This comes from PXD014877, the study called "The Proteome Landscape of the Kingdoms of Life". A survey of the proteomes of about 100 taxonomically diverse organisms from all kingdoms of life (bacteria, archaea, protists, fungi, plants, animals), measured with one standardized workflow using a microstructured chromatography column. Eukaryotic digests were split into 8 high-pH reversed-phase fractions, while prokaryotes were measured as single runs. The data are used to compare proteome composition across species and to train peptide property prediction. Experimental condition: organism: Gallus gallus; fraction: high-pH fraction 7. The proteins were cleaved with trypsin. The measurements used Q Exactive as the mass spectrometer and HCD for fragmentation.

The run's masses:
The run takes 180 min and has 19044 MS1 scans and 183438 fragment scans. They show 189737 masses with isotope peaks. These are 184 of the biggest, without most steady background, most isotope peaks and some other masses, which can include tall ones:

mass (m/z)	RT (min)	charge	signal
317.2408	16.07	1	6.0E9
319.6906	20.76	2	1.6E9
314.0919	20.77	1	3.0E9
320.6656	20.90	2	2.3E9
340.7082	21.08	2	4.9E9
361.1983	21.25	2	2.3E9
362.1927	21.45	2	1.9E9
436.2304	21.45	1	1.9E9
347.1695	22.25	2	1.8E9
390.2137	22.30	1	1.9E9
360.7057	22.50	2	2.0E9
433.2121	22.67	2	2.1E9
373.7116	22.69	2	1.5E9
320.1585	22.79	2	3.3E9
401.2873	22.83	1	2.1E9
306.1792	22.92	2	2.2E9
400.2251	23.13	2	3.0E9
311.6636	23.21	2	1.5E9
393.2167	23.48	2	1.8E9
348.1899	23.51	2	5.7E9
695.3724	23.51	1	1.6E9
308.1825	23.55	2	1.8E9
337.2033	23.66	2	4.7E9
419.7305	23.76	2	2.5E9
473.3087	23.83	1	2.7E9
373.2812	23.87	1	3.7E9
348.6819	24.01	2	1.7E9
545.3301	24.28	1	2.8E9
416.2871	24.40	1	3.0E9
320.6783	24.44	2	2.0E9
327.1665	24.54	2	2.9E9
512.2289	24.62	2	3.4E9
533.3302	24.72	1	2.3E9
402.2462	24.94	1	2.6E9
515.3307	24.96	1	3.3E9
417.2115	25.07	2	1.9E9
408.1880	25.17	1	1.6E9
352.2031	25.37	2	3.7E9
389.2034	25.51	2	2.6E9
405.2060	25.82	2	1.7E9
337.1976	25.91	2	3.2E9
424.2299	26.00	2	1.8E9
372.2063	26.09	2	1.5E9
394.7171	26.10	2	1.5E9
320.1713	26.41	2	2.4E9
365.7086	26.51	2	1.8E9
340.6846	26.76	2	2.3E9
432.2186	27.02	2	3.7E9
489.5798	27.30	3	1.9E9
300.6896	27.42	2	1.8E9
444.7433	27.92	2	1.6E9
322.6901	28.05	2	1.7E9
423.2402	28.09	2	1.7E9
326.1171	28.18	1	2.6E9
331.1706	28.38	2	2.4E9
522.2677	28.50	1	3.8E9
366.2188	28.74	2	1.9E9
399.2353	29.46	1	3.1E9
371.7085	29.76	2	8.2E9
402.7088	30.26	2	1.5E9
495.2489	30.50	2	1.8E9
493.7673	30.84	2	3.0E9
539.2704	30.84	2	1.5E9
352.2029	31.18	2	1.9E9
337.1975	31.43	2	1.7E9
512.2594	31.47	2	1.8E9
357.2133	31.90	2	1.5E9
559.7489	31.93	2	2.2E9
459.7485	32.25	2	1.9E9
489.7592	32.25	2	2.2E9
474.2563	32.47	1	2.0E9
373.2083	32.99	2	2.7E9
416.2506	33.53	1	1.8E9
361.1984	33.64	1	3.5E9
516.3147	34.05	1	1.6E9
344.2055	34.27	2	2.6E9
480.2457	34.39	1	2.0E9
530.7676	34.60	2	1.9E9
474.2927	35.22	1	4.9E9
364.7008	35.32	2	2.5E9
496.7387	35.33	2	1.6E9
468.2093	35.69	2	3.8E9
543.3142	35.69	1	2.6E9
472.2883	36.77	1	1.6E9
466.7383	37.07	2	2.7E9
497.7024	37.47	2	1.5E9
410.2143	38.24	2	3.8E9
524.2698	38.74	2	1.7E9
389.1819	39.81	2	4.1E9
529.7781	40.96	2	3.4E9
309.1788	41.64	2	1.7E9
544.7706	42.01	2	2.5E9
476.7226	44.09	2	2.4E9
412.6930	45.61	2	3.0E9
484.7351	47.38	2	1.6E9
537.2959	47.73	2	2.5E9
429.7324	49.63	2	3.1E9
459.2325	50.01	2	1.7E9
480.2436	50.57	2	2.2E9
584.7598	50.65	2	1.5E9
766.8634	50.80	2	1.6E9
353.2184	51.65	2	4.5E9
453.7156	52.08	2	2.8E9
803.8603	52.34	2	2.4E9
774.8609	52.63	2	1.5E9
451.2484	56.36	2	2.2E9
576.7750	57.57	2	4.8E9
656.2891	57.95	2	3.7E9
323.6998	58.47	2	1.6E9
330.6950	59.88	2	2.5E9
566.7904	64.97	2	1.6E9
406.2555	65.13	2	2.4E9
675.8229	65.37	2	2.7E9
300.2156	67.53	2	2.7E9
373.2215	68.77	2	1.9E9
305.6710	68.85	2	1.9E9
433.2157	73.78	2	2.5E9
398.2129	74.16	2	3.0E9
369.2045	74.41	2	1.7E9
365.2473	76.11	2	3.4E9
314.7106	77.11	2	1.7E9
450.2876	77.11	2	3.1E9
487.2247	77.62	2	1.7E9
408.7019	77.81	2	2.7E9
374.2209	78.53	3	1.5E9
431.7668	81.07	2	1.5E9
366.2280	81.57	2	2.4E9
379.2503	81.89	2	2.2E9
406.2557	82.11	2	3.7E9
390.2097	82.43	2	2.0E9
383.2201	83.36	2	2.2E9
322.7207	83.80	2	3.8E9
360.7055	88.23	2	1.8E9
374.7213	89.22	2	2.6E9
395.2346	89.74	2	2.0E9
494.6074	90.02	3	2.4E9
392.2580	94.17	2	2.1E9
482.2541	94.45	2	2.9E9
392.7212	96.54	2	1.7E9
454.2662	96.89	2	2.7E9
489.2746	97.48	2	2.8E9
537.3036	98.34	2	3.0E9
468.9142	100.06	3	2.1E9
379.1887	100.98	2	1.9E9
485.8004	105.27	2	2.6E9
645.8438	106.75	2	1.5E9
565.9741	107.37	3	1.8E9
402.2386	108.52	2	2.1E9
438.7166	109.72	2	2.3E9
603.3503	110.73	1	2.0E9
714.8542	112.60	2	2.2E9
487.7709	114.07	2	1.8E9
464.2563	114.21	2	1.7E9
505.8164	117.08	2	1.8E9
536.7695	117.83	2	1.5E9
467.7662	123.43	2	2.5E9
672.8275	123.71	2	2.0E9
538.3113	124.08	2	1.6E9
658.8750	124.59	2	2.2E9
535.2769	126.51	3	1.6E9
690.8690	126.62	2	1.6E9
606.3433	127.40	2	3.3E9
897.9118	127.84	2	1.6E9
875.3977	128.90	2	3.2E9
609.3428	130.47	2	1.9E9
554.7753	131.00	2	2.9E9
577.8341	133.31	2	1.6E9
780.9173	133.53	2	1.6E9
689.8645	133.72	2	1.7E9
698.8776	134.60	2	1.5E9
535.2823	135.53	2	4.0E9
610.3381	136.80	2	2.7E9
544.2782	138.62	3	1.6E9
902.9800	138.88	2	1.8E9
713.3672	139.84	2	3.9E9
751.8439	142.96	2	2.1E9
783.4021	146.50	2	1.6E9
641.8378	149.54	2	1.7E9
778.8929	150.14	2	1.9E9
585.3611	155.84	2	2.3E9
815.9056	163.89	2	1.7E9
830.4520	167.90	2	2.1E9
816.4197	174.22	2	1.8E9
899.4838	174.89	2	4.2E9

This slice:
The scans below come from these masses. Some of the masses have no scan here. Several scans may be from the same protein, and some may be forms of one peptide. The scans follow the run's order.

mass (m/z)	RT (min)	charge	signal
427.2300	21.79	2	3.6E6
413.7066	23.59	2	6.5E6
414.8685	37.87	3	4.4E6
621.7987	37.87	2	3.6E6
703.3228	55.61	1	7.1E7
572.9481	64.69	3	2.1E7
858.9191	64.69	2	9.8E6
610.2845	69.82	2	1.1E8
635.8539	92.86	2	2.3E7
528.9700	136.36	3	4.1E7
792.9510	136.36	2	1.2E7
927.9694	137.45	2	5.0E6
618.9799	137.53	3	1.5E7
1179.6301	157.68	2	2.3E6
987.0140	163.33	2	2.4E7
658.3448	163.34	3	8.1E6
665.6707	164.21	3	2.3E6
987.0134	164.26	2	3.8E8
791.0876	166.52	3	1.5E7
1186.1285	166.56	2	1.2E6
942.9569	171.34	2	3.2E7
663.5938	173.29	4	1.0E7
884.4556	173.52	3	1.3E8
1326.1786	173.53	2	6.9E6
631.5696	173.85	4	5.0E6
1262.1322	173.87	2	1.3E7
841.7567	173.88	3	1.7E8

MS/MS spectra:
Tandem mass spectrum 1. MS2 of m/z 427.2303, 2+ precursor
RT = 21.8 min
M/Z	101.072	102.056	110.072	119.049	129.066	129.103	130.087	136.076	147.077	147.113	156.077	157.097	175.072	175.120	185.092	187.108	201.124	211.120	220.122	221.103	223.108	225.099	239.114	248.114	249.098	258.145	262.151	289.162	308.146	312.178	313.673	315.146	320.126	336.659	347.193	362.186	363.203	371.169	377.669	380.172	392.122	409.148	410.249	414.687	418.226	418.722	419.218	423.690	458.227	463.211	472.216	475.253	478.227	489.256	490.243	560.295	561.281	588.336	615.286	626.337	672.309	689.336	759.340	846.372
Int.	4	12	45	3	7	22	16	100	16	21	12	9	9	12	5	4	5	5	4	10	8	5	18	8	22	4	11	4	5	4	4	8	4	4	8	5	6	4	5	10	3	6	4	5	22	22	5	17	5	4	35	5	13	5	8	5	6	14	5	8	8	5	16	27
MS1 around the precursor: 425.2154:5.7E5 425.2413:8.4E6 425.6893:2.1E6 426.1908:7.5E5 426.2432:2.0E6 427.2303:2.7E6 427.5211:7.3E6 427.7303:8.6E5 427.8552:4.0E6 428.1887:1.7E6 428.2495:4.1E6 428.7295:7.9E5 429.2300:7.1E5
Rank 1: QHLQAEK (0.99)
Peaks accounted for: a1 101.07, E immonium 102.06, H immonium 110.07, y1-18 129.10, y1-17 130.09, y1 147.11, b2-18 248.11, b2-17 249.10, y2-18 258.15, y3 347.19, b3-17 362.19, y6(2+) 363.20, parent-18(2+) 418.23, parent-17(2+) 418.72, y4-17 458.23, y4 475.25, b4-18 489.26, b4-17 490.24, b5-18 560.30, b5-17 561.28, y5 588.34, b6-18 689.34

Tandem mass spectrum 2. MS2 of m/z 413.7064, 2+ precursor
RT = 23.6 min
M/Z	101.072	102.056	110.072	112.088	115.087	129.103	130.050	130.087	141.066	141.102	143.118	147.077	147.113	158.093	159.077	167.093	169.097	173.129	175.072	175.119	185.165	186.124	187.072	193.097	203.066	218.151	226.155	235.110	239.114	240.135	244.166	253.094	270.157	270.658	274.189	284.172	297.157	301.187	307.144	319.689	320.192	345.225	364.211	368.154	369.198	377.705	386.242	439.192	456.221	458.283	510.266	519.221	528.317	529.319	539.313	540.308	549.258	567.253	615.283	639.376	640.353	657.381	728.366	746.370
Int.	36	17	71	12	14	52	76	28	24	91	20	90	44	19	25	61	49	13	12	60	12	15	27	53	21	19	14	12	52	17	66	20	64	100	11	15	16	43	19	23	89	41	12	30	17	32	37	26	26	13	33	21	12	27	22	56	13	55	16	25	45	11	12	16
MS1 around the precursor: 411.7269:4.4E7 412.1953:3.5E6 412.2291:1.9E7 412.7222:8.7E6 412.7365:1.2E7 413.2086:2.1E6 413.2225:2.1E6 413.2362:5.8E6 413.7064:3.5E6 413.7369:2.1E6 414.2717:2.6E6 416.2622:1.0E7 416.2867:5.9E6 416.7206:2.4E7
Rank 1: THEAQIQ (0.95)
Peaks accounted for: Q immonium 101.07, E immonium 102.06, H immonium 110.07, y1-17 130.05, y1 147.08, b2 239.11, b3 368.15, b4 439.19, b5 567.25

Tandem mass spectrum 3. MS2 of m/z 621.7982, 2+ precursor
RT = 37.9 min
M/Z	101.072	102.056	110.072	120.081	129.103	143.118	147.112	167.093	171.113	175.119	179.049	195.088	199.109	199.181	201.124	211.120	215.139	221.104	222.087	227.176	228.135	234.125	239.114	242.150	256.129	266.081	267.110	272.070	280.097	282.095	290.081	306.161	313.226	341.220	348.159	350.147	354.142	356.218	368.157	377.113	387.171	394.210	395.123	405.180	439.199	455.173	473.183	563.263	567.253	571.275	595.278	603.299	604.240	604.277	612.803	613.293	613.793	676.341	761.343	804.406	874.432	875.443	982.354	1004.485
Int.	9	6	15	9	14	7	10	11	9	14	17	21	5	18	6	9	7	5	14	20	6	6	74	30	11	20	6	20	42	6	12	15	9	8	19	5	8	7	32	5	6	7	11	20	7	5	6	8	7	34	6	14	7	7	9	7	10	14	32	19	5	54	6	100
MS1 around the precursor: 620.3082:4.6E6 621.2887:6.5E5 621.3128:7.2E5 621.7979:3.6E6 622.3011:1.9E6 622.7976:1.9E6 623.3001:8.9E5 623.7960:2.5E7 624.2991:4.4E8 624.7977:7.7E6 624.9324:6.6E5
Compared with scan 2, the neutral mass is about 416.18 Da heavier. Recurring here: that scan's b2, b3, b4 and b5. Shifted by that mass: scan 2's y1 to 563.26 (y4 here).
Rank 1: THEAQIQEMR (0.99)
Peaks accounted for: Q immonium 101.07, E immonium 102.06, H immonium 110.07, y1 175.12, a2 211.12, b2-18 221.10, b2 239.11, int QI 242.15, int HE 267.11, y2 306.16, b3-18 350.15, b3 368.16, b4 439.20, y4 563.26, b5 567.25, y9(2+) 571.28, y5 676.34, y6 804.41, y7 875.44, y8 1004.49

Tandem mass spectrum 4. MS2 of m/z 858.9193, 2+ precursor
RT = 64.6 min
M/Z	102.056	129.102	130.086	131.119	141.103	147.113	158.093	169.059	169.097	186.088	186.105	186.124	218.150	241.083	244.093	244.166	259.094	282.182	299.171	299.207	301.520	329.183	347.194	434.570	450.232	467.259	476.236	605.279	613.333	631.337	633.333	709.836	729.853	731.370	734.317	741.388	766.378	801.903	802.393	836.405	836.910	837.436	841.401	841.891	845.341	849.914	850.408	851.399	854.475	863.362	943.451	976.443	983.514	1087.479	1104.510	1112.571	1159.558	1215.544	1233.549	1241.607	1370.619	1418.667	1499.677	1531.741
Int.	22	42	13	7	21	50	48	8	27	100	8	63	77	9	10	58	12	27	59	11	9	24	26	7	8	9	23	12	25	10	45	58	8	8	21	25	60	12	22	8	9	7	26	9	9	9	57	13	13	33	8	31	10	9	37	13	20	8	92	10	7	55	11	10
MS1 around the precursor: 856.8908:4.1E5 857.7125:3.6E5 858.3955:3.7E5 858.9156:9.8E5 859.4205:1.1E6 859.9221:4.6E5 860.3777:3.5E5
Rank 1: NALK[Carbamidomethyl]EQLEEEEEAK (0.90)
Peaks accounted for: E immonium 102.06, y1-18 129.10, y1-17 130.09, y1 147.11, a2 158.09, b2-17 169.06, b2 186.09, y2 218.15, int EE-18 241.08, int EE 259.09, b3 299.17, int LK[Carbamidomethyl] 299.21, y3-18 329.18, y3 347.19, b4-17 467.26, y4 476.24, y5 605.28, b5 613.33, y11(2+) 709.84, y6 734.32, b6 741.39, y12(2+) 766.38, y13(2+) 801.90, b7-17 837.44, y7-18 845.34, parent-18(2+) 849.91, parent-17(2+) 850.41, b7 854.48, y7 863.36, y8 976.44, b8 983.51, y9-17 1087.48, y9 1104.51, b9 1112.57, y10-18 1215.54, y10 1233.55, b10 1241.61, y11 1418.67, b12 1499.68, y12 1531.74

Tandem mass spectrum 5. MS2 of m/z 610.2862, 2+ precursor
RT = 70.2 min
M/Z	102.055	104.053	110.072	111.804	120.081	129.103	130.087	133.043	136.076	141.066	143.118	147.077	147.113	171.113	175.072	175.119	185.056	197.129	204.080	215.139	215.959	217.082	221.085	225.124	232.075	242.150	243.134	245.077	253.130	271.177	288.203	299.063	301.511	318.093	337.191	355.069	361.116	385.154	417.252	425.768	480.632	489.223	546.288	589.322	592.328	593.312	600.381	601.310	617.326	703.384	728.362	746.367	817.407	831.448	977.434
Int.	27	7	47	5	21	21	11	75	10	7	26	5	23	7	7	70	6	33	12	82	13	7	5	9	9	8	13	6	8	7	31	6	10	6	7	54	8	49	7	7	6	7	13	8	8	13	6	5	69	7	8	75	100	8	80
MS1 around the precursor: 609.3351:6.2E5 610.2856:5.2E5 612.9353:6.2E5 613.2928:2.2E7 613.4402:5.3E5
Rank 1: ELC[Carbamidomethyl]AEAEEIR (0.50) / ELC[Carbamidomethyl]AEAEELR (0.50)
Fragments explained for the leading candidate: a1 102.06, C(cam) immonium 133.04, y1 175.12, int C[Carbamidomethyl]A-28 204.08, a2 215.14, b2-18 225.12, int C[Carbamidomethyl]A 232.08, b2 243.13, y2-17 271.18, y2 288.20, int C[Carbamidomethyl]AE 361.12, b3-18 385.15, y8(2+) 489.22, y4 546.29, y5 617.33, y6-18 728.36, y6 746.37, y7 817.41, y8 977.43

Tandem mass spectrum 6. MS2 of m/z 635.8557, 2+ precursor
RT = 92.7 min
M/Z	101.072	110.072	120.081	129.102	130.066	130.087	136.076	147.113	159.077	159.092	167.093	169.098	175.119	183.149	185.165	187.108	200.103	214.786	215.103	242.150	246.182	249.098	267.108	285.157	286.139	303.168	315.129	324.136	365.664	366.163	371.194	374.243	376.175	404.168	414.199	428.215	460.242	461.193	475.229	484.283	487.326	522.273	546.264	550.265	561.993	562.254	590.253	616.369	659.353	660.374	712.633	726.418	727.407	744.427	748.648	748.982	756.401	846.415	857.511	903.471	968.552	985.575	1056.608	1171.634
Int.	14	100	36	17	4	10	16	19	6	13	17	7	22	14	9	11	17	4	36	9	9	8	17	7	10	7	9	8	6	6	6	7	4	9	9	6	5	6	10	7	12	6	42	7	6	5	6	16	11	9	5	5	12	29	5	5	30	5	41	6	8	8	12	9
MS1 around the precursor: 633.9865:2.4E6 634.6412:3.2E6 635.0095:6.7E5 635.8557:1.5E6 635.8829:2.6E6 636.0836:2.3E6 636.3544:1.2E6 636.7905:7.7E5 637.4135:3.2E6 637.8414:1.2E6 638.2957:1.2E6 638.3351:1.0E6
Rank 1: VDAQLQELQVK (0.99)
Peaks accounted for: Q immonium 101.07, y1-18 129.10, y1-17 130.09, y1 147.11, a2 187.11, b2 215.10, y2 246.18, b3 286.14, int DAQ 315.13, int LQE 371.19, y3 374.24, b4 414.20, int DAQL 428.22, y8-18(2+) 484.28, y4 487.33, y5 616.37, y6-18 726.42, y6-17 727.41, y6 744.43, y7 857.51, y8-17 968.55, y8 985.58, y9 1056.61, y10 1171.63

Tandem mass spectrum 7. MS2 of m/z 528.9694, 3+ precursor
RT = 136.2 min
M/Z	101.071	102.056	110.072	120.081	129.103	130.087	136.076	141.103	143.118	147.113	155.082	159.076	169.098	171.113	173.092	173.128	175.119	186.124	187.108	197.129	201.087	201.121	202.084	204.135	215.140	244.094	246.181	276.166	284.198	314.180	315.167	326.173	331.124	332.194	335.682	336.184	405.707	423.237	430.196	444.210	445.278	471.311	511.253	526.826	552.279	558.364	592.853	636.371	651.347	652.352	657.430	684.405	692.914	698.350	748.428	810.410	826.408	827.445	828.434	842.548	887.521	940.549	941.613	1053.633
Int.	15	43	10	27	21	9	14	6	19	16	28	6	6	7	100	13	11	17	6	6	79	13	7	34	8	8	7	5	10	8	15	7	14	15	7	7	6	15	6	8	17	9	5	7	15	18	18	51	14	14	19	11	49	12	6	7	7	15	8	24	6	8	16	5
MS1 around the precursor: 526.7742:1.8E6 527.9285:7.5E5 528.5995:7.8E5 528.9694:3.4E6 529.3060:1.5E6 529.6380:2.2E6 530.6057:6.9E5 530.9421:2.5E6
Rank 1: AELSNEVK[Carbamidomethyl]VLLQGK (0.90)
Peaks accounted for: Q immonium 101.07, E immonium 102.06, y1-18 129.10, y1-17 130.09, y1 147.11, a2 173.09, y2-18 186.12, y2-17 187.11, b2 201.09, int SN 202.08, y2 204.14, int NE 244.09, y3-18 314.18, y3-17 315.17, int SNE 331.12, y3 332.19, int SNEV 430.20, int ELSN 444.21, y4 445.28, y8(2+) 471.31, y9-18(2+) 526.83, y5 558.36, y10(2+) 592.85, y11(2+) 636.37, y6 657.43, y12-17(2+) 684.41, y12(2+) 692.91, y13-18(2+) 748.43, y7 842.55, y8 941.61, y9-17 1053.63

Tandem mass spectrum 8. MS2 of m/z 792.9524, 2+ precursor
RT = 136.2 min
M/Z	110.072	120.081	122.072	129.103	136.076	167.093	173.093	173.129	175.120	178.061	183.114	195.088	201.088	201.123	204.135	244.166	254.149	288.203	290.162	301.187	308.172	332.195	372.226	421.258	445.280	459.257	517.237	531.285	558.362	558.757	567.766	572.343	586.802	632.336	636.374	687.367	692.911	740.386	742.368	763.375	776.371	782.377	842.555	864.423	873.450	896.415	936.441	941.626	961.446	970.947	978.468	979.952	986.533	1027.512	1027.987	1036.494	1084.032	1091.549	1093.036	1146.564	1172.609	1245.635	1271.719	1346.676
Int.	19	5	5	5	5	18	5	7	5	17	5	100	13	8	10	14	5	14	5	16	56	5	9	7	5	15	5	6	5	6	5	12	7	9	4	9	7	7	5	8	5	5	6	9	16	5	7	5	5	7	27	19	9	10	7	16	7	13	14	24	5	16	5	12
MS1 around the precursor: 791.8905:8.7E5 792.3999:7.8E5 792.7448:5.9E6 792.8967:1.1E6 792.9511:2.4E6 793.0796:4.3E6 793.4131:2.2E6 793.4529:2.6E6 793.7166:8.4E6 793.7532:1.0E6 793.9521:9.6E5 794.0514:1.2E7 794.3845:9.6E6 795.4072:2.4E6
Rank 1: AELSNEVK[Carbamidomethyl]VLLQGK (0.40)
Peaks accounted for: y1-18 129.10, a2 173.09, b2 201.09, y2 204.14, y3 332.20, y4 445.28, y5 558.36, y11(2+) 636.37, y12(2+) 692.91, y7 842.56, y8 941.63, y11 1271.72

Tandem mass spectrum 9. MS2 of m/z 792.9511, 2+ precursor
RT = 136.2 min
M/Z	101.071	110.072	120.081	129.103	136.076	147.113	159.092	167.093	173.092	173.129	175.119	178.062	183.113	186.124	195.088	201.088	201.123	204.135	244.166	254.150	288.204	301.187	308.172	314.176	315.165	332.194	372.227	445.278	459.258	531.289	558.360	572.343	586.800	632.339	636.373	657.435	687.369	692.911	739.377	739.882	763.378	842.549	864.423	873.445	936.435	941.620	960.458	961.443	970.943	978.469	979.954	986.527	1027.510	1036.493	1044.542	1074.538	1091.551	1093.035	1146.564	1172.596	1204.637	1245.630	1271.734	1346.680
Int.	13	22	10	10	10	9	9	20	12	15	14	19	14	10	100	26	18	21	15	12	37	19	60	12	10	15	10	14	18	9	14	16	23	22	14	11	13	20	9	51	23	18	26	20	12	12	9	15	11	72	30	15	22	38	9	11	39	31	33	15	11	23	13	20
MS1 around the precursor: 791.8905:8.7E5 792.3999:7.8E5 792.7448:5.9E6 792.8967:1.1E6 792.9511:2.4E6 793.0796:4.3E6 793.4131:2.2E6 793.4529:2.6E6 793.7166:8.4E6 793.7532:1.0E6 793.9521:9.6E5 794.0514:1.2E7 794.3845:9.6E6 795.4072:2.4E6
The same neutral mass as scan 7, in a different charge state and at about the same time. Shared peaks include that scan's y3, y4, y5, y6, y7, y8, y11(2+) and y12(2+).
Rank 1: AELSNEVK[Carbamidomethyl]VLLQGK (0.90)
Peaks accounted for: Q immonium 101.07, y1-18 129.10, y1 147.11, a2 173.09, y2-18 186.12, b2 201.09, y2 204.14, b3 314.18, y3-17 315.17, y3 332.19, y4 445.28, y5 558.36, y11(2+) 636.37, y6 657.44, y12(2+) 692.91, y7 842.55, y8 941.62, y11 1271.73

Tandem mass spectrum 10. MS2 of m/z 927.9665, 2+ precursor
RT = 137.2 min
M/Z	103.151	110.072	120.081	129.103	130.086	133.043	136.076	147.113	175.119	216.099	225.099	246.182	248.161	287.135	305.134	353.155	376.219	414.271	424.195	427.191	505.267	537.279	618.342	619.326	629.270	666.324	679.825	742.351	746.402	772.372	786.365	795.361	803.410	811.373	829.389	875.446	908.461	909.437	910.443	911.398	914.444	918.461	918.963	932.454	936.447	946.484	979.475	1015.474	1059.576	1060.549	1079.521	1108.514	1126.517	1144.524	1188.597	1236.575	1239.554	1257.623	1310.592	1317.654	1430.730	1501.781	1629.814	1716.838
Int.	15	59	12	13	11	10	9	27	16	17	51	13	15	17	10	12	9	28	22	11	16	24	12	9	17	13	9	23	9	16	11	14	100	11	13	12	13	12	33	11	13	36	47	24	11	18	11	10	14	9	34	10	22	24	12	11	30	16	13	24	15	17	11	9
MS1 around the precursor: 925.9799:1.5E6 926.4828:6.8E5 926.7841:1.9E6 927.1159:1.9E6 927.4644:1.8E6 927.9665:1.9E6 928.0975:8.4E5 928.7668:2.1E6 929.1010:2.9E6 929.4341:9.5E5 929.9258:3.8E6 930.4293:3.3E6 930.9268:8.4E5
Rank 1: HSQAIEELAEQLEQTK with an M+1 precursor (0.99)
Peaks accounted for: H immonium 110.07, y1-18 129.10, y1-17 130.09, y1 147.11, int SQ 216.10, b2 225.10, y2 248.16, int SQA 287.14, b3 353.16, y3 376.22, b4 424.20, y4 505.27, b5 537.28, y5 618.34, b6 666.32, y6 746.40, b7 795.36, y7 875.45, b8 908.46, parent-18(2+) 918.46, parent-17(2+) 918.96, y8 946.48, b9 979.48, y9 1059.58, b10 1108.51, y10 1188.60, b11 1236.58, y11 1317.65, y12 1430.73, y13 1501.78, y14 1629.81, y15 1716.84

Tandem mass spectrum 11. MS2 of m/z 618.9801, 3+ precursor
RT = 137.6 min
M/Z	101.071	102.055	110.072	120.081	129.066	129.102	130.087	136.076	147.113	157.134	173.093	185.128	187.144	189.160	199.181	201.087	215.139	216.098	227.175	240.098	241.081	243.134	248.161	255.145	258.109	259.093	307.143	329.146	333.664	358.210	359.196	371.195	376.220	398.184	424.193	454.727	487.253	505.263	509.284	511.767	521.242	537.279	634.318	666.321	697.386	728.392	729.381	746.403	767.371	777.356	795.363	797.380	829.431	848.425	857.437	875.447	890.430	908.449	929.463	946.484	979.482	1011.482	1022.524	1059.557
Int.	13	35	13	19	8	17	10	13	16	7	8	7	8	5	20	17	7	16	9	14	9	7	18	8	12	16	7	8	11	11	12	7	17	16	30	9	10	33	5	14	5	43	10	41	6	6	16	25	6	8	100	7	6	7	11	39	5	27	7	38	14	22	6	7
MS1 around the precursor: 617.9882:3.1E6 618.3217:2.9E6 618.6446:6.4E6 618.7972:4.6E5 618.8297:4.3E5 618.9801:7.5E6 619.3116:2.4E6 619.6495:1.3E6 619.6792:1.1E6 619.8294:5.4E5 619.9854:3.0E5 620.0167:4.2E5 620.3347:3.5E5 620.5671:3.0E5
Rank 1: HSQAIEELAEQLEQTK with an M+1 precursor (0.99)
Peaks accounted for: Q immonium 101.07, E immonium 102.06, H immonium 110.07, y1-18 129.10, y1-17 130.09, y1 147.11, int AI-28 157.13, int AE-28 173.09, int AI 185.13, int AE 201.09, int IE-28 215.14, int SQ 216.10, int EQ-18 240.10, int EE-18 241.08, int IE 243.13, y2 248.16, int EQ 258.11, int EE 259.09, int AEQ 329.15, b6(2+) 333.66, y3-18 358.21, y3-17 359.20, int EQL 371.20, y3 376.22, b7(2+) 398.18, b4 424.19, b8(2+) 454.73, y4-18 487.25, y4 505.26, a5 509.28, b5 537.28, b6 666.32, y6-18 728.39, y6-17 729.38, y6 746.40, a7 767.37, b7-18 777.36, b7 795.36, y7-18 857.44, y7 875.45, b8-18 890.43, b8 908.45, y8-17 929.46, y8 946.48, b9 979.48, y9 1059.56

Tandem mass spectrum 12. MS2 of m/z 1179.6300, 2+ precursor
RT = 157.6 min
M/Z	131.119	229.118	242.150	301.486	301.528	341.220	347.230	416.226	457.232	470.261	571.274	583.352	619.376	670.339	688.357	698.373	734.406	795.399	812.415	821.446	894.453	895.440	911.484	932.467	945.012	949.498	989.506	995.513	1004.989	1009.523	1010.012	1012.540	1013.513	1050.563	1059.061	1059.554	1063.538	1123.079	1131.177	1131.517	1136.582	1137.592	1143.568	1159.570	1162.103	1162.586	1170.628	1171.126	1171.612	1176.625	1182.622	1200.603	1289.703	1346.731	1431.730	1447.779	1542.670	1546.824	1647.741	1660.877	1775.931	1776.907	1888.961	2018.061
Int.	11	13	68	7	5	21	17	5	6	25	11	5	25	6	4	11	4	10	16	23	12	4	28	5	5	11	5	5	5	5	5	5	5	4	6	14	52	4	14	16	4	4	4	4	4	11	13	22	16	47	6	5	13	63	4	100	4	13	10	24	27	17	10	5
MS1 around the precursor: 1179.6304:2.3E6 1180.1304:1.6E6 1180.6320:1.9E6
Rank 1: LQVELDNVTGLLNQSDSK[Carbamidomethyl]SIK (0.75)
Peaks accounted for: int VE 229.12, b2 242.15, b3 341.22, y3 347.23, int VELD 457.23, b4 470.26, b5 583.35, y5 619.38, b6 698.37, y6 734.41, b7-17 795.40, b7 812.42, y7 821.45, b8-17 894.45, b8 911.48, y8-17 932.47, y17(2+) 945.01, y8 949.50, b9-17 995.51, y18(2+) 1009.52, b9 1012.54, y19-17(2+) 1050.56, y19(2+) 1059.06, y19(2+) iso1 1059.55, y9 1063.54, y20(2+) 1123.08, parent-18(2+) 1170.63, parent-17(2+) 1171.13, y10 1176.63, b11 1182.62, y11 1289.70, y12 1346.73, y13 1447.78, y14 1546.82, y15 1660.88, y16 1775.93, y18 2018.06

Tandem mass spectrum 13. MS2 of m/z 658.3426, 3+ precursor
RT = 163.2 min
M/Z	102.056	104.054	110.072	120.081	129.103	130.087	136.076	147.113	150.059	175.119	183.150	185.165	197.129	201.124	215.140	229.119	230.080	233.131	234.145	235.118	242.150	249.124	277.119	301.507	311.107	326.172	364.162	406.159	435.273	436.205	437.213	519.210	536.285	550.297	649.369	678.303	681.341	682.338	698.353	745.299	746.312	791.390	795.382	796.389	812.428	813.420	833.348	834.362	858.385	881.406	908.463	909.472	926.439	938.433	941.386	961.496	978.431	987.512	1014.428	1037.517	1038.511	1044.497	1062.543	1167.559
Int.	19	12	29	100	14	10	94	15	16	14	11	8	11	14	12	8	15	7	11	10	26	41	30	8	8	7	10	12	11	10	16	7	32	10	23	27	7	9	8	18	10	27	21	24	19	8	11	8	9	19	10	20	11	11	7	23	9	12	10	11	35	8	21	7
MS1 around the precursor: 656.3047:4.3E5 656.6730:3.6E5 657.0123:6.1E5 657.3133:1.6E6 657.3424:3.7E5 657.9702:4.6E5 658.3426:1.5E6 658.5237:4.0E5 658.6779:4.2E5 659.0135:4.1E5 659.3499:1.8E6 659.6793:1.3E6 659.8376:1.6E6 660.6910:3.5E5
Rank 1: LQVELDNVTGLLNQSDSK (0.99)
Peaks accounted for: E immonium 102.06, y1-18 129.10, y1-17 130.09, y1 147.11, y2 234.15, b2 242.15, y4 436.21, y6 678.30, b6-17 681.34, y7 791.39, b7-17 795.38, y9 961.50, y10 1062.54
Looks chimeric with: FEELNMDLFR, 2+, precursor 657.31. Ions: y1 175.12, b2 277.12, b3 406.16, y3 435.27, y4 550.30, y7 908.46, y8 1037.52

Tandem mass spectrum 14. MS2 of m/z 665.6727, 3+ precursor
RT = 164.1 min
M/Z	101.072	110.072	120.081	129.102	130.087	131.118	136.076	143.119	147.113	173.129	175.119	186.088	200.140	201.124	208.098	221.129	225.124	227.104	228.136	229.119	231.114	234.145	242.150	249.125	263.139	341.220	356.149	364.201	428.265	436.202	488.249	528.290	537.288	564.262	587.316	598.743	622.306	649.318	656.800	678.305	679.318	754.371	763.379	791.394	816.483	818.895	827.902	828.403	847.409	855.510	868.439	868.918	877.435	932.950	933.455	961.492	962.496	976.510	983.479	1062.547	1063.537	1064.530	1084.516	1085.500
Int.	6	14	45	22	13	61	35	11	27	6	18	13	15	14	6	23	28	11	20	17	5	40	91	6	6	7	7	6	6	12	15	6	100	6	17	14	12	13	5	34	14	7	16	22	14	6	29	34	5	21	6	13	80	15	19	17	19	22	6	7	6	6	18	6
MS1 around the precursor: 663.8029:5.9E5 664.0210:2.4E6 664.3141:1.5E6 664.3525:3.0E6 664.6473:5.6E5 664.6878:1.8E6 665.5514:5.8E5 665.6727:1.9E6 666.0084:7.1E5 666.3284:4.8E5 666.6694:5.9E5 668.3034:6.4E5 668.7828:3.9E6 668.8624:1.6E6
Against scan 13, the neutral mass is about 21.99 Da heavier. The peaks in common include that scan's b2, y1, y2, y4, y6, y7, y9 and y10.
Rank 1: LQVELDNVTGLLNQSDSK, carrying a sodium ion in place of a proton (+21.982 Da) at an undetermined site (0.90)
Peaks accounted for: Q immonium 101.07, y1-18 129.10, y1-17 130.09, y1 147.11, int VT-28 173.13, int QV-28 200.14, int VT 201.12, b2-17 225.12, int QV 228.14, int VE 229.12, y2 234.15, b2 242.15, b3 341.22, y4 436.20, y5 564.26, y6 678.31, y14-18(2+) 754.37, y14(2+) 763.38, y7 791.39, y15-18(2+) 818.90, y15(2+) 827.90, y15(2+) iso1 828.40, y16-18(2+) 868.44, y16-17(2+) 868.92, y16(2+) 877.44, y17-17(2+) 932.95, b8 933.46, y9 961.49, y9 iso1 962.50, y10 1062.55

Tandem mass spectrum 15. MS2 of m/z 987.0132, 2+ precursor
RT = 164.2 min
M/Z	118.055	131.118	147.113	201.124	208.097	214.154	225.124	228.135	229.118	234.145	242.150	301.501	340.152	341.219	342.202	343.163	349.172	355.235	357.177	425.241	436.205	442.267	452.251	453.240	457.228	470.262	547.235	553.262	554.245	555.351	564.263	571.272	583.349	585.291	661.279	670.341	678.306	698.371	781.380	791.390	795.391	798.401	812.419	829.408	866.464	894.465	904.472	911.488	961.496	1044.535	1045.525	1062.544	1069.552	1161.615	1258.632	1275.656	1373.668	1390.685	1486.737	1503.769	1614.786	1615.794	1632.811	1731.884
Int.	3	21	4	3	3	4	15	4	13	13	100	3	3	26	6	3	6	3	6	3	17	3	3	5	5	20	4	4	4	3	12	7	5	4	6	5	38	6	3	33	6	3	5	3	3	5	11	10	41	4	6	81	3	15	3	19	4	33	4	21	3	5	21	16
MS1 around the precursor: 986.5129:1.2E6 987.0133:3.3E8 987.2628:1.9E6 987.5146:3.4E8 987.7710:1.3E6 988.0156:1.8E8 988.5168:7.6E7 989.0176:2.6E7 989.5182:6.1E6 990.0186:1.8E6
The same neutral mass as scan 13, at another charge. Recurring here: that scan's b2, y1, y2, y4, y6, y7, y9 and y10.
Rank 1: LQVELDNVTGLLNQSDSK (0.99)
Peaks accounted for: y1 147.11, int VT 201.12, a2 214.15, b2-17 225.12, int QV 228.14, int VE 229.12, y2 234.15, b2 242.15, b3 341.22, int VEL 342.20, int LDN 343.16, y3 349.17, int QVE 357.18, y4 436.21, a4 442.27, b4-18 452.25, b4-17 453.24, int VELD 457.23, b4 470.26, y5-17 547.24, a5 555.35, y5 564.26, b5 583.35, y6-17 661.28, y6 678.31, b6 698.37, y7 791.39, b7-17 795.39, b7 812.42, b8-17 894.47, y8 904.47, b8 911.49, y9 961.50, y10-18 1044.54, y10-17 1045.53, y10 1062.54, b10 1069.55, y11 1161.62, y12-17 1258.63, y12 1275.66, y13-17 1373.67, y13 1390.69, y14-17 1486.74, y14 1503.77, y15-18 1614.79, y15-17 1615.79, y15 1632.81, y16 1731.88

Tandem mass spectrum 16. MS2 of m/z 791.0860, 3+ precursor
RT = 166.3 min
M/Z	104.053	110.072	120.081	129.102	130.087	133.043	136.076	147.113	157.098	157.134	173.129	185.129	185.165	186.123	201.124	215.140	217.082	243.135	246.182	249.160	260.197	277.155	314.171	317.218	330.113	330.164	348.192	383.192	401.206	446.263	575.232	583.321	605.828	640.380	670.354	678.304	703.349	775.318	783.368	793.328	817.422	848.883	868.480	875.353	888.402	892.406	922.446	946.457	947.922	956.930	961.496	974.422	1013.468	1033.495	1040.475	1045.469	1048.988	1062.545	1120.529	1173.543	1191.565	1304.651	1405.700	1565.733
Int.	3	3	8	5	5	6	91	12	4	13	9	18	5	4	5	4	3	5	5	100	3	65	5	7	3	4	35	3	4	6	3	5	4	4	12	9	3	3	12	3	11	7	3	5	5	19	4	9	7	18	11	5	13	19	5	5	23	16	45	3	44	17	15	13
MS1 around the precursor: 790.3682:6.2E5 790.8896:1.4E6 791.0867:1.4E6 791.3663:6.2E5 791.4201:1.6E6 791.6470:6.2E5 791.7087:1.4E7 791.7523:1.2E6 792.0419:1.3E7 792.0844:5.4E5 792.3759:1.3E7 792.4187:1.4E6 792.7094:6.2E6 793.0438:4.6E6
Rank 1: [Carbamidomethyl]-VNKLQVELDNVTGLLNQSDSK (0.30) / VNK[Carbamidomethyl]LQVELDNVTGLLNQSDSK (0.05)
Fragments explained for the leading candidate: a1 129.10, y1-17 130.09, y1 147.11, b1 157.10, b10(2+) 605.83, b5 640.38, y6 678.30, y9 961.50, y10 1062.55

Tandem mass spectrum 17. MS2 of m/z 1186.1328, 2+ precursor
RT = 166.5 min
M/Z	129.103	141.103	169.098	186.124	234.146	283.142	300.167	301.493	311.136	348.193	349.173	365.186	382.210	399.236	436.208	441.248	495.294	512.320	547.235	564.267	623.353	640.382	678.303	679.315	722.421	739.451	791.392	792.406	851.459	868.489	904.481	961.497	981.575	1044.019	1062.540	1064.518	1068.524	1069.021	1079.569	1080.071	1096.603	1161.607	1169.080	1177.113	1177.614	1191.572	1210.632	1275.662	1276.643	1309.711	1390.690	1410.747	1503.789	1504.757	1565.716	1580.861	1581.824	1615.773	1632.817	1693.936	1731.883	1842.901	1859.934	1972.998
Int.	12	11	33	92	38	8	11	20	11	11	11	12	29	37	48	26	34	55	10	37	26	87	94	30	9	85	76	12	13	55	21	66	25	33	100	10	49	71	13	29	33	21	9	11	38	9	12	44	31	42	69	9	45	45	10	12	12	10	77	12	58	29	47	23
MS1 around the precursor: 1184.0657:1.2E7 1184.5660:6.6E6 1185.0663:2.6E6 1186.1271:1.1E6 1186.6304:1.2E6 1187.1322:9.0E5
Rank 1: [Carbamidomethyl]-VNKLQVELDNVTGLLNQSDSK (0.35) / VNK[Carbamidomethyl]LQVELDNVTGLLNQSDSK (0.35)
Fragments explained for the leading candidate: a1 129.10, y2 234.15, y3 349.17, b3-17 382.21, b3 399.24, y4 436.21, b4-17 495.29, b4 512.32, y5-17 547.24, y5 564.27, b5-17 623.35, b5 640.38, y6 678.30, b6-17 722.42, b6 739.45, y7 791.39, b7-17 851.46, b7 868.49, y8 904.48, y9 961.50, b8 981.58, y10 1062.54, b9-17 1079.57, b9 1096.60, y11 1161.61, parent-18(2+) 1177.11, parent-17(2+) 1177.61, b10 1210.63, y12 1275.66, b11 1309.71, y13 1390.69, b12 1410.75, y14 1503.79, b14 1580.86, y15-17 1615.77, y15 1632.82, b15 1693.94, y16 1731.88, y17-17 1842.90, y17 1859.93, y18 1973.00

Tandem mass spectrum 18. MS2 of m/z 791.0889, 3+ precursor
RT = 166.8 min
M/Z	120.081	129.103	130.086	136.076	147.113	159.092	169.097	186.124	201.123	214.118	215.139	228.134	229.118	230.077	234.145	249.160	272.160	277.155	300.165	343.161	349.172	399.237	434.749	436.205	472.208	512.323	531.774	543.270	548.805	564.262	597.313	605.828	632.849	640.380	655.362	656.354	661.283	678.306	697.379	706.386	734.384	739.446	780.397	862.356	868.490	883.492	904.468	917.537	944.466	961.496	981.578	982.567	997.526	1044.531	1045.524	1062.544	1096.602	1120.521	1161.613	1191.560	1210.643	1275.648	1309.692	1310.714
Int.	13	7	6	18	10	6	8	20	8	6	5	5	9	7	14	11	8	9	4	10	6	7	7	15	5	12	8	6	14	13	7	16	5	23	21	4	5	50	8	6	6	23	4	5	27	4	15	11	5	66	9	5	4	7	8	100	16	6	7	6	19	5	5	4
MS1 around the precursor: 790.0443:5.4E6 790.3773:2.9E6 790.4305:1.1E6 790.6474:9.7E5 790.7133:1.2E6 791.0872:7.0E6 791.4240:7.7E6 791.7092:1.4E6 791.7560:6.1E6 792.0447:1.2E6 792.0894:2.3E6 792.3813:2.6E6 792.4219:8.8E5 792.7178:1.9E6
Relative to scan 15, the neutral mass is about 398.23 Da heavier. The peaks in common include scan 15's y4, y5, y6, y8, y9, y10, y11 and y12. Shifted by that mass: scan 15's b2 to 640.38 (b5 here), b3 to 739.45 (b6 here), b4 to 868.49 (b7 here), b5 to 981.58 (b8 here), b6 to 1096.60 (b9 here).
Rank 1: VNK[Carbamidomethyl]LQVELDNVTGLLNQSDSK (0.75)
Peaks accounted for: y1-18 129.10, y1-17 130.09, y1 147.11, a2 186.12, int VT 201.12, b2 214.12, int QV 228.13, int VE 229.12, int DN 230.08, y2 234.15, int TGL 272.16, int NK[Carbamidomethyl] 300.17, int LDN 343.16, y3 349.17, b3 399.24, b7(2+) 434.75, y4 436.21, int ELDN 472.21, b4 512.32, y10(2+) 531.77, b9(2+) 548.81, y5 564.26, b10-17(2+) 597.31, b10(2+) 605.83, b5 640.38, b11(2+) 655.36, y6-17 661.28, y6 678.31, b12-17(2+) 697.38, b6 739.45, b7 868.49, y8 904.47, y9-17 944.47, y9 961.50, b8 981.58, y10-18 1044.53, y10-17 1045.52, y10 1062.54, b9 1096.60, y11 1161.61, b10 1210.64, y12 1275.65

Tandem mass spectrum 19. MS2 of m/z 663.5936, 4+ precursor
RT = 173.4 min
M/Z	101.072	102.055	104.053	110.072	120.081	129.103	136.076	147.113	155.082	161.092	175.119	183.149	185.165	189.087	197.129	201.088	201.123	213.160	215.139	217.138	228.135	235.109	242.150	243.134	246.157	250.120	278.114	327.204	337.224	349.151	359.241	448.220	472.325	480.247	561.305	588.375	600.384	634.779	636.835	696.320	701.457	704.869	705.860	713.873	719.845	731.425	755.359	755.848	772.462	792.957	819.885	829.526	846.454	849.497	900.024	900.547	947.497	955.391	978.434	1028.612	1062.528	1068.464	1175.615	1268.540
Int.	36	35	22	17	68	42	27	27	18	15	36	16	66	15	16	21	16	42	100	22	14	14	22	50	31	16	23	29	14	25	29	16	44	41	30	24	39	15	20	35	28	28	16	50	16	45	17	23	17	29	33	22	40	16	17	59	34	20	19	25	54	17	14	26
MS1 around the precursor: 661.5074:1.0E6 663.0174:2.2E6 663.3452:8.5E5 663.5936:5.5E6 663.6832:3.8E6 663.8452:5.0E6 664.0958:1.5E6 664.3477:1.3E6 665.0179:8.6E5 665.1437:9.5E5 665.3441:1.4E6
Rank 1: unidentified
Seems to contain ions of: VLNYAPGPLDTDMQLLAR, 3+, precursor 663.02. Ions: y1 175.12, b2 213.16, y2 246.16, b3 327.20, y3 359.24, y4 472.33, b5 561.31, y5 600.38, y6 731.43, y7 846.45, y8 947.50, y9 1062.53, y10 1175.62

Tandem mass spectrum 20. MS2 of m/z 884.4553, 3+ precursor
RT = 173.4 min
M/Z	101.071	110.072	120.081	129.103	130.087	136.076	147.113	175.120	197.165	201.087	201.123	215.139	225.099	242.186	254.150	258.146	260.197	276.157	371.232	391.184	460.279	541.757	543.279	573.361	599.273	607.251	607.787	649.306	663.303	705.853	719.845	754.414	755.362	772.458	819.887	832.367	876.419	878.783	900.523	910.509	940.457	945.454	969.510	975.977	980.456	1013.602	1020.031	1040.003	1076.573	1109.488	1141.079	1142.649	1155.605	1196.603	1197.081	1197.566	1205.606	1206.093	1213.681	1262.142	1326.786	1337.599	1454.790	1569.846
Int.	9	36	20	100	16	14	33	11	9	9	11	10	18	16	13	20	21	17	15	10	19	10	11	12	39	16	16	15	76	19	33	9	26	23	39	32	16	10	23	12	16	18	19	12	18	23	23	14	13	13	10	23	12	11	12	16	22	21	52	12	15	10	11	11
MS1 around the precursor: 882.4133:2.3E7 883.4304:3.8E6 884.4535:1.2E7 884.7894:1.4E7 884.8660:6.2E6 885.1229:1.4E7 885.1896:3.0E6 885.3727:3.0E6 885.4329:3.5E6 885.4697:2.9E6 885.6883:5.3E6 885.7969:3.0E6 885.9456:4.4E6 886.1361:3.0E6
Rank 1: KLEGDSSDLHDQIAELQAQIAELK (0.99)
Peaks accounted for: Q immonium 101.07, H immonium 110.07, y1-18 129.10, y1-17 130.09, y1 147.11, int AE 201.09, b2 242.19, y2 260.20, b3 371.23, y4 460.28, b10(2+) 541.76, b5 543.28, y5 573.36, b11(2+) 599.27, b12(2+) 663.30, b13(2+) 719.85, b14(2+) 755.36, y7 772.46, b15(2+) 819.89, b8 832.37, b16(2+) 876.42, parent-17(3+) 878.78, y8 900.52, y16(2+) 910.51, b17(2+) 940.46, b9 945.45, b18(2+) 975.98, y9 1013.60, b19(2+) 1040.00, y21(2+) 1141.08, y10 1142.65, b22(2+) 1196.60, y22-17(2+) 1197.08, y22(2+) 1205.61, y11 1213.68, y23(2+) 1262.14, y12 1326.79, y14 1569.85

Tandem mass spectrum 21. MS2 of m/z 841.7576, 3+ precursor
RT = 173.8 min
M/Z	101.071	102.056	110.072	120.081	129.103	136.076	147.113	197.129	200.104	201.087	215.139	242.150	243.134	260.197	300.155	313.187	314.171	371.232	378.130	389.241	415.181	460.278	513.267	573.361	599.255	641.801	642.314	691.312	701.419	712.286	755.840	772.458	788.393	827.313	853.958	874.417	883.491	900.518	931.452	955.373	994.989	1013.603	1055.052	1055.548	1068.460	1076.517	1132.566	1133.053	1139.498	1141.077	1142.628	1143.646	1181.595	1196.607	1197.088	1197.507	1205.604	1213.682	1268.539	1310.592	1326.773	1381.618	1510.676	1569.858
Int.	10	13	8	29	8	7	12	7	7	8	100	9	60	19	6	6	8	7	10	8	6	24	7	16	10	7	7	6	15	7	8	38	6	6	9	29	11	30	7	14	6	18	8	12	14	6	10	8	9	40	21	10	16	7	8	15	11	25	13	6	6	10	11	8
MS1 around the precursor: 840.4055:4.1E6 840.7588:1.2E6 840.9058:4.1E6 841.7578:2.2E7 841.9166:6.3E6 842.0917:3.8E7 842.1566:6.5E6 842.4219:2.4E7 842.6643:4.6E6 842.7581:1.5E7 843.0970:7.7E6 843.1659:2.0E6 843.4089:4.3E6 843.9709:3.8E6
Compared with scan 20, this peptide measures about 128.09 Da lighter. Recurring here: scan 20's y7, y8, y9, y11, y12, y14, y21(2+) and y22(2+). Moved by the same mass, divided by the ion's charge: scan 20's b3 to 243.13 (b2 here), b5 to 415.18 (b4 here), b12(2+) to 599.26 (b11(2+) here), b14(2+) to 691.31 (b13(2+) here), b15(2+) to 755.84 (b14(2+) here).
Rank 1: LEGDSSDLHDQIAELQAQIAELK (0.99)
Peaks accounted for: Q immonium 101.07, E immonium 102.06, H immonium 110.07, y1-18 129.10, y1 147.11, int QA 200.10, int AE 201.09, a2 215.14, int QI 242.15, b2 243.13, y2 260.20, b3 300.16, int QIA 313.19, int IAE 314.17, y3-18 371.23, y3 389.24, b4 415.18, y4 460.28, y5 573.36, b11(2+) 599.26, b13(2+) 691.31, y6 701.42, b14(2+) 755.84, y7 772.46, y15(2+) 853.96, y8-17 883.49, y8 900.52, y9 1013.60, y19(2+) 1055.05, y19(2+) iso1 1055.55, y21-17(2+) 1132.57, y21(2+) 1141.08, y22-17(2+) 1197.09, b11 1197.51, y22(2+) 1205.60, y11 1213.68, b12 1310.59, y12 1326.77, b13 1381.62, b14 1510.68, y14 1569.86

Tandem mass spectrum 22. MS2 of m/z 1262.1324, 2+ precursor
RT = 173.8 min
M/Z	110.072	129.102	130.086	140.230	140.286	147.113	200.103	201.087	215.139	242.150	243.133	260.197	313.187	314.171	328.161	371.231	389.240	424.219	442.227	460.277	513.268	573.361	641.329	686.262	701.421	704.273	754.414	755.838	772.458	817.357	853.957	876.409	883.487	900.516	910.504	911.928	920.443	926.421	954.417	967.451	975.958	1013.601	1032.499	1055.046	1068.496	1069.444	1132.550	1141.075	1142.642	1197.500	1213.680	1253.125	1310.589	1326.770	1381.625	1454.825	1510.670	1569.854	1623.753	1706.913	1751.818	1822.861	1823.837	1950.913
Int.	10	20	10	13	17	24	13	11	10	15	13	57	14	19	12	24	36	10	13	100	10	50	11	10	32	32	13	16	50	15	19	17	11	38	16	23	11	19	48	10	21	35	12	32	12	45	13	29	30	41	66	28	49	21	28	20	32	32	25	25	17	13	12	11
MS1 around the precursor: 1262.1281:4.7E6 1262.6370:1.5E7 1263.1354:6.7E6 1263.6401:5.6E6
Same neutral mass as scan 21, in a different charge state and at about the same time. The peaks in common include that scan's y8, y9, y11, y12, y14, y15(2+), y19(2+) and y21(2+).
Rank 1: LEGDSSDLHDQIAELQAQIAELK (0.99)
Peaks accounted for: H immonium 110.07, y1-18 129.10, y1-17 130.09, y1 147.11, int QA 200.10, int AE 201.09, a2 215.14, int QI 242.15, b2 243.13, y2 260.20, int QIA 313.19, int IAE 314.17, int QAQ 328.16, y3-18 371.23, y3 389.24, int QIAE 442.23, y4 460.28, y5 573.36, b7-18 686.26, y6 701.42, b7 704.27, b14(2+) 755.84, y7 772.46, b8 817.36, y15(2+) 853.96, b16(2+) 876.41, y8-17 883.49, y8 900.52, y16(2+) 910.50, b17(2+) 911.93, a9 926.42, b9 954.42, b18-17(2+) 967.45, b18(2+) 975.96, y9 1013.60, b19(2+) 1032.50, y19(2+) 1055.05, b10 1069.44, b21(2+) 1132.55, y21(2+) 1141.08, y10 1142.64, b11 1197.50, y11 1213.68, parent-18(2+) 1253.13, b12 1310.59, y12 1326.77, b13 1381.63, y13 1454.83, b14 1510.67, y14 1569.85, b15 1623.75, y15 1706.91, b16 1751.82, b17 1822.86, b18 1950.91

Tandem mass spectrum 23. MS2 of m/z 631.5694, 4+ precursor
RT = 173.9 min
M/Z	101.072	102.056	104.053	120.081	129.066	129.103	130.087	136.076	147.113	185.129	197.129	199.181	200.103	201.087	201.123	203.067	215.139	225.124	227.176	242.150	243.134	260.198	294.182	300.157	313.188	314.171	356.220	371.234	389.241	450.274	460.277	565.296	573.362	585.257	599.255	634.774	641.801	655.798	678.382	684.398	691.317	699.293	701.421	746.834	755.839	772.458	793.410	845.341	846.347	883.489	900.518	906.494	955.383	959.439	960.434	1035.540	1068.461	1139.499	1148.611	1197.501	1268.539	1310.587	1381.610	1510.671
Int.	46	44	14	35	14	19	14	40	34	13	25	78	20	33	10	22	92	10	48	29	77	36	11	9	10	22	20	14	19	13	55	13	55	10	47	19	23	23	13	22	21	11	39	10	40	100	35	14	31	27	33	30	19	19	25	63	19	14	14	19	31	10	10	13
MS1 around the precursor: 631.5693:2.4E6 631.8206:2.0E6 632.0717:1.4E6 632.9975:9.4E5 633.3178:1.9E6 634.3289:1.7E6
The same neutral mass as scan 22, at another charge and at about the same time. The peaks in common include scan 22's y1, y2, y3, y4, y5, y6, y7 and y8.
Rank 1: LEGDSSDLHDQIAELQAQIAELK (0.99)
Peaks accounted for: Q immonium 101.07, E immonium 102.06, y1-18 129.10, y1-17 130.09, y1 147.11, int IA 185.13, int QA 200.10, int AE 201.09, int DS 203.07, a2 215.14, b2-18 225.12, int QI 242.15, b2 243.13, y2 260.20, b3 300.16, int QIA 313.19, int IAE 314.17, y3-18 371.23, y3 389.24, y4 460.28, y5 573.36, b11(2+) 599.26, b12(2+) 655.80, y6-17 684.40, b13(2+) 691.32, y6 701.42, b14-18(2+) 746.83, b14(2+) 755.84, y7 772.46, y8-17 883.49, y8 900.52, b11 1197.50, b12 1310.59, b14 1510.67

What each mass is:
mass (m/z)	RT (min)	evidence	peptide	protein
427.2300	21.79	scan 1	QHLQAEK	MYH9 (or a close relative)
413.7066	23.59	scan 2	THEAQIQ	MYH9
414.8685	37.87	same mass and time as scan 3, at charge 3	THEAQIQEMR	MYH9
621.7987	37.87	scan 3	THEAQIQEMR	MYH9
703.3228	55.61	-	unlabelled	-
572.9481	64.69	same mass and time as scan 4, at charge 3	NALK[Carbamidomethyl]EQLEEEEEAK	MYH9
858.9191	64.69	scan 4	NALK[Carbamidomethyl]EQLEEEEEAK	MYH9
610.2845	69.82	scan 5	ELC[Carbamidomethyl]AEAEEIR (I or L uncertain)	MYH9
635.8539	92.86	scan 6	VDAQLQELQVK	MYH9
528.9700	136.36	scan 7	AELSNEVK[Carbamidomethyl]VLLQGK	MYH9
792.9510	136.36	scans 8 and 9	AELSNEVK[Carbamidomethyl]VLLQGK	MYH9
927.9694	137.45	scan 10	HSQAIEELAEQLEQTK with an M+1 precursor	MYH9
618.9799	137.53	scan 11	HSQAIEELAEQLEQTK with an M+1 precursor	MYH9
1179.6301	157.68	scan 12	LQVELDNVTGLLNQSDSK[Carbamidomethyl]SIK (uncertain)	MYH9, if the peptide is right
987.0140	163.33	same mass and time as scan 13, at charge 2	LQVELDNVTGLLNQSDSK	MYH9
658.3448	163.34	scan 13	LQVELDNVTGLLNQSDSK	MYH9
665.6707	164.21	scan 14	LQVELDNVTGLLNQSDSK, carrying a sodium ion in place of a proton (+21.982 Da) at an undetermined site	MYH9
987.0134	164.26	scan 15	LQVELDNVTGLLNQSDSK	MYH9
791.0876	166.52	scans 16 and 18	VNK[Carbamidomethyl]LQVELDNVTGLLNQSDSK (uncertain)	MYH9, if the peptide is right
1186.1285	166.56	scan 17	[Carbamidomethyl]-VNKLQVELDNVTGLLNQSDSK (only a guess)	MYH9, if the peptide is right
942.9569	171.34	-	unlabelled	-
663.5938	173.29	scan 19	unlabelled	-
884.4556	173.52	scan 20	KLEGDSSDLHDQIAELQAQIAELK	MYH9
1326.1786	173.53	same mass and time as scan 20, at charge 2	KLEGDSSDLHDQIAELQAQIAELK	MYH9
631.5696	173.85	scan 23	LEGDSSDLHDQIAELQAQIAELK	MYH9
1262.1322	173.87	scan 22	LEGDSSDLHDQIAELQAQIAELK	MYH9
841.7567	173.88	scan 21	LEGDSSDLHDQIAELQAQIAELK	MYH9

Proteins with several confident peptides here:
- Scans 1, 2, 3, 4, 5, 6, 7, 9, 10, 11, 13, 14, 15, 20, 21, 22 and 23: 11 peptides of Myosin-9 (MYH9, P14105). These scans cover residues 894-903, 932-938, 1052-1075, 1182-1191, 1194-1209, 1227-1240, 1250-1260, 1278-1295 and 1339-1352 of its 1959 residues. 1 of the peptides could also come from a close relative. Scans 8, 12, 16, 17 and 18 may belong here too.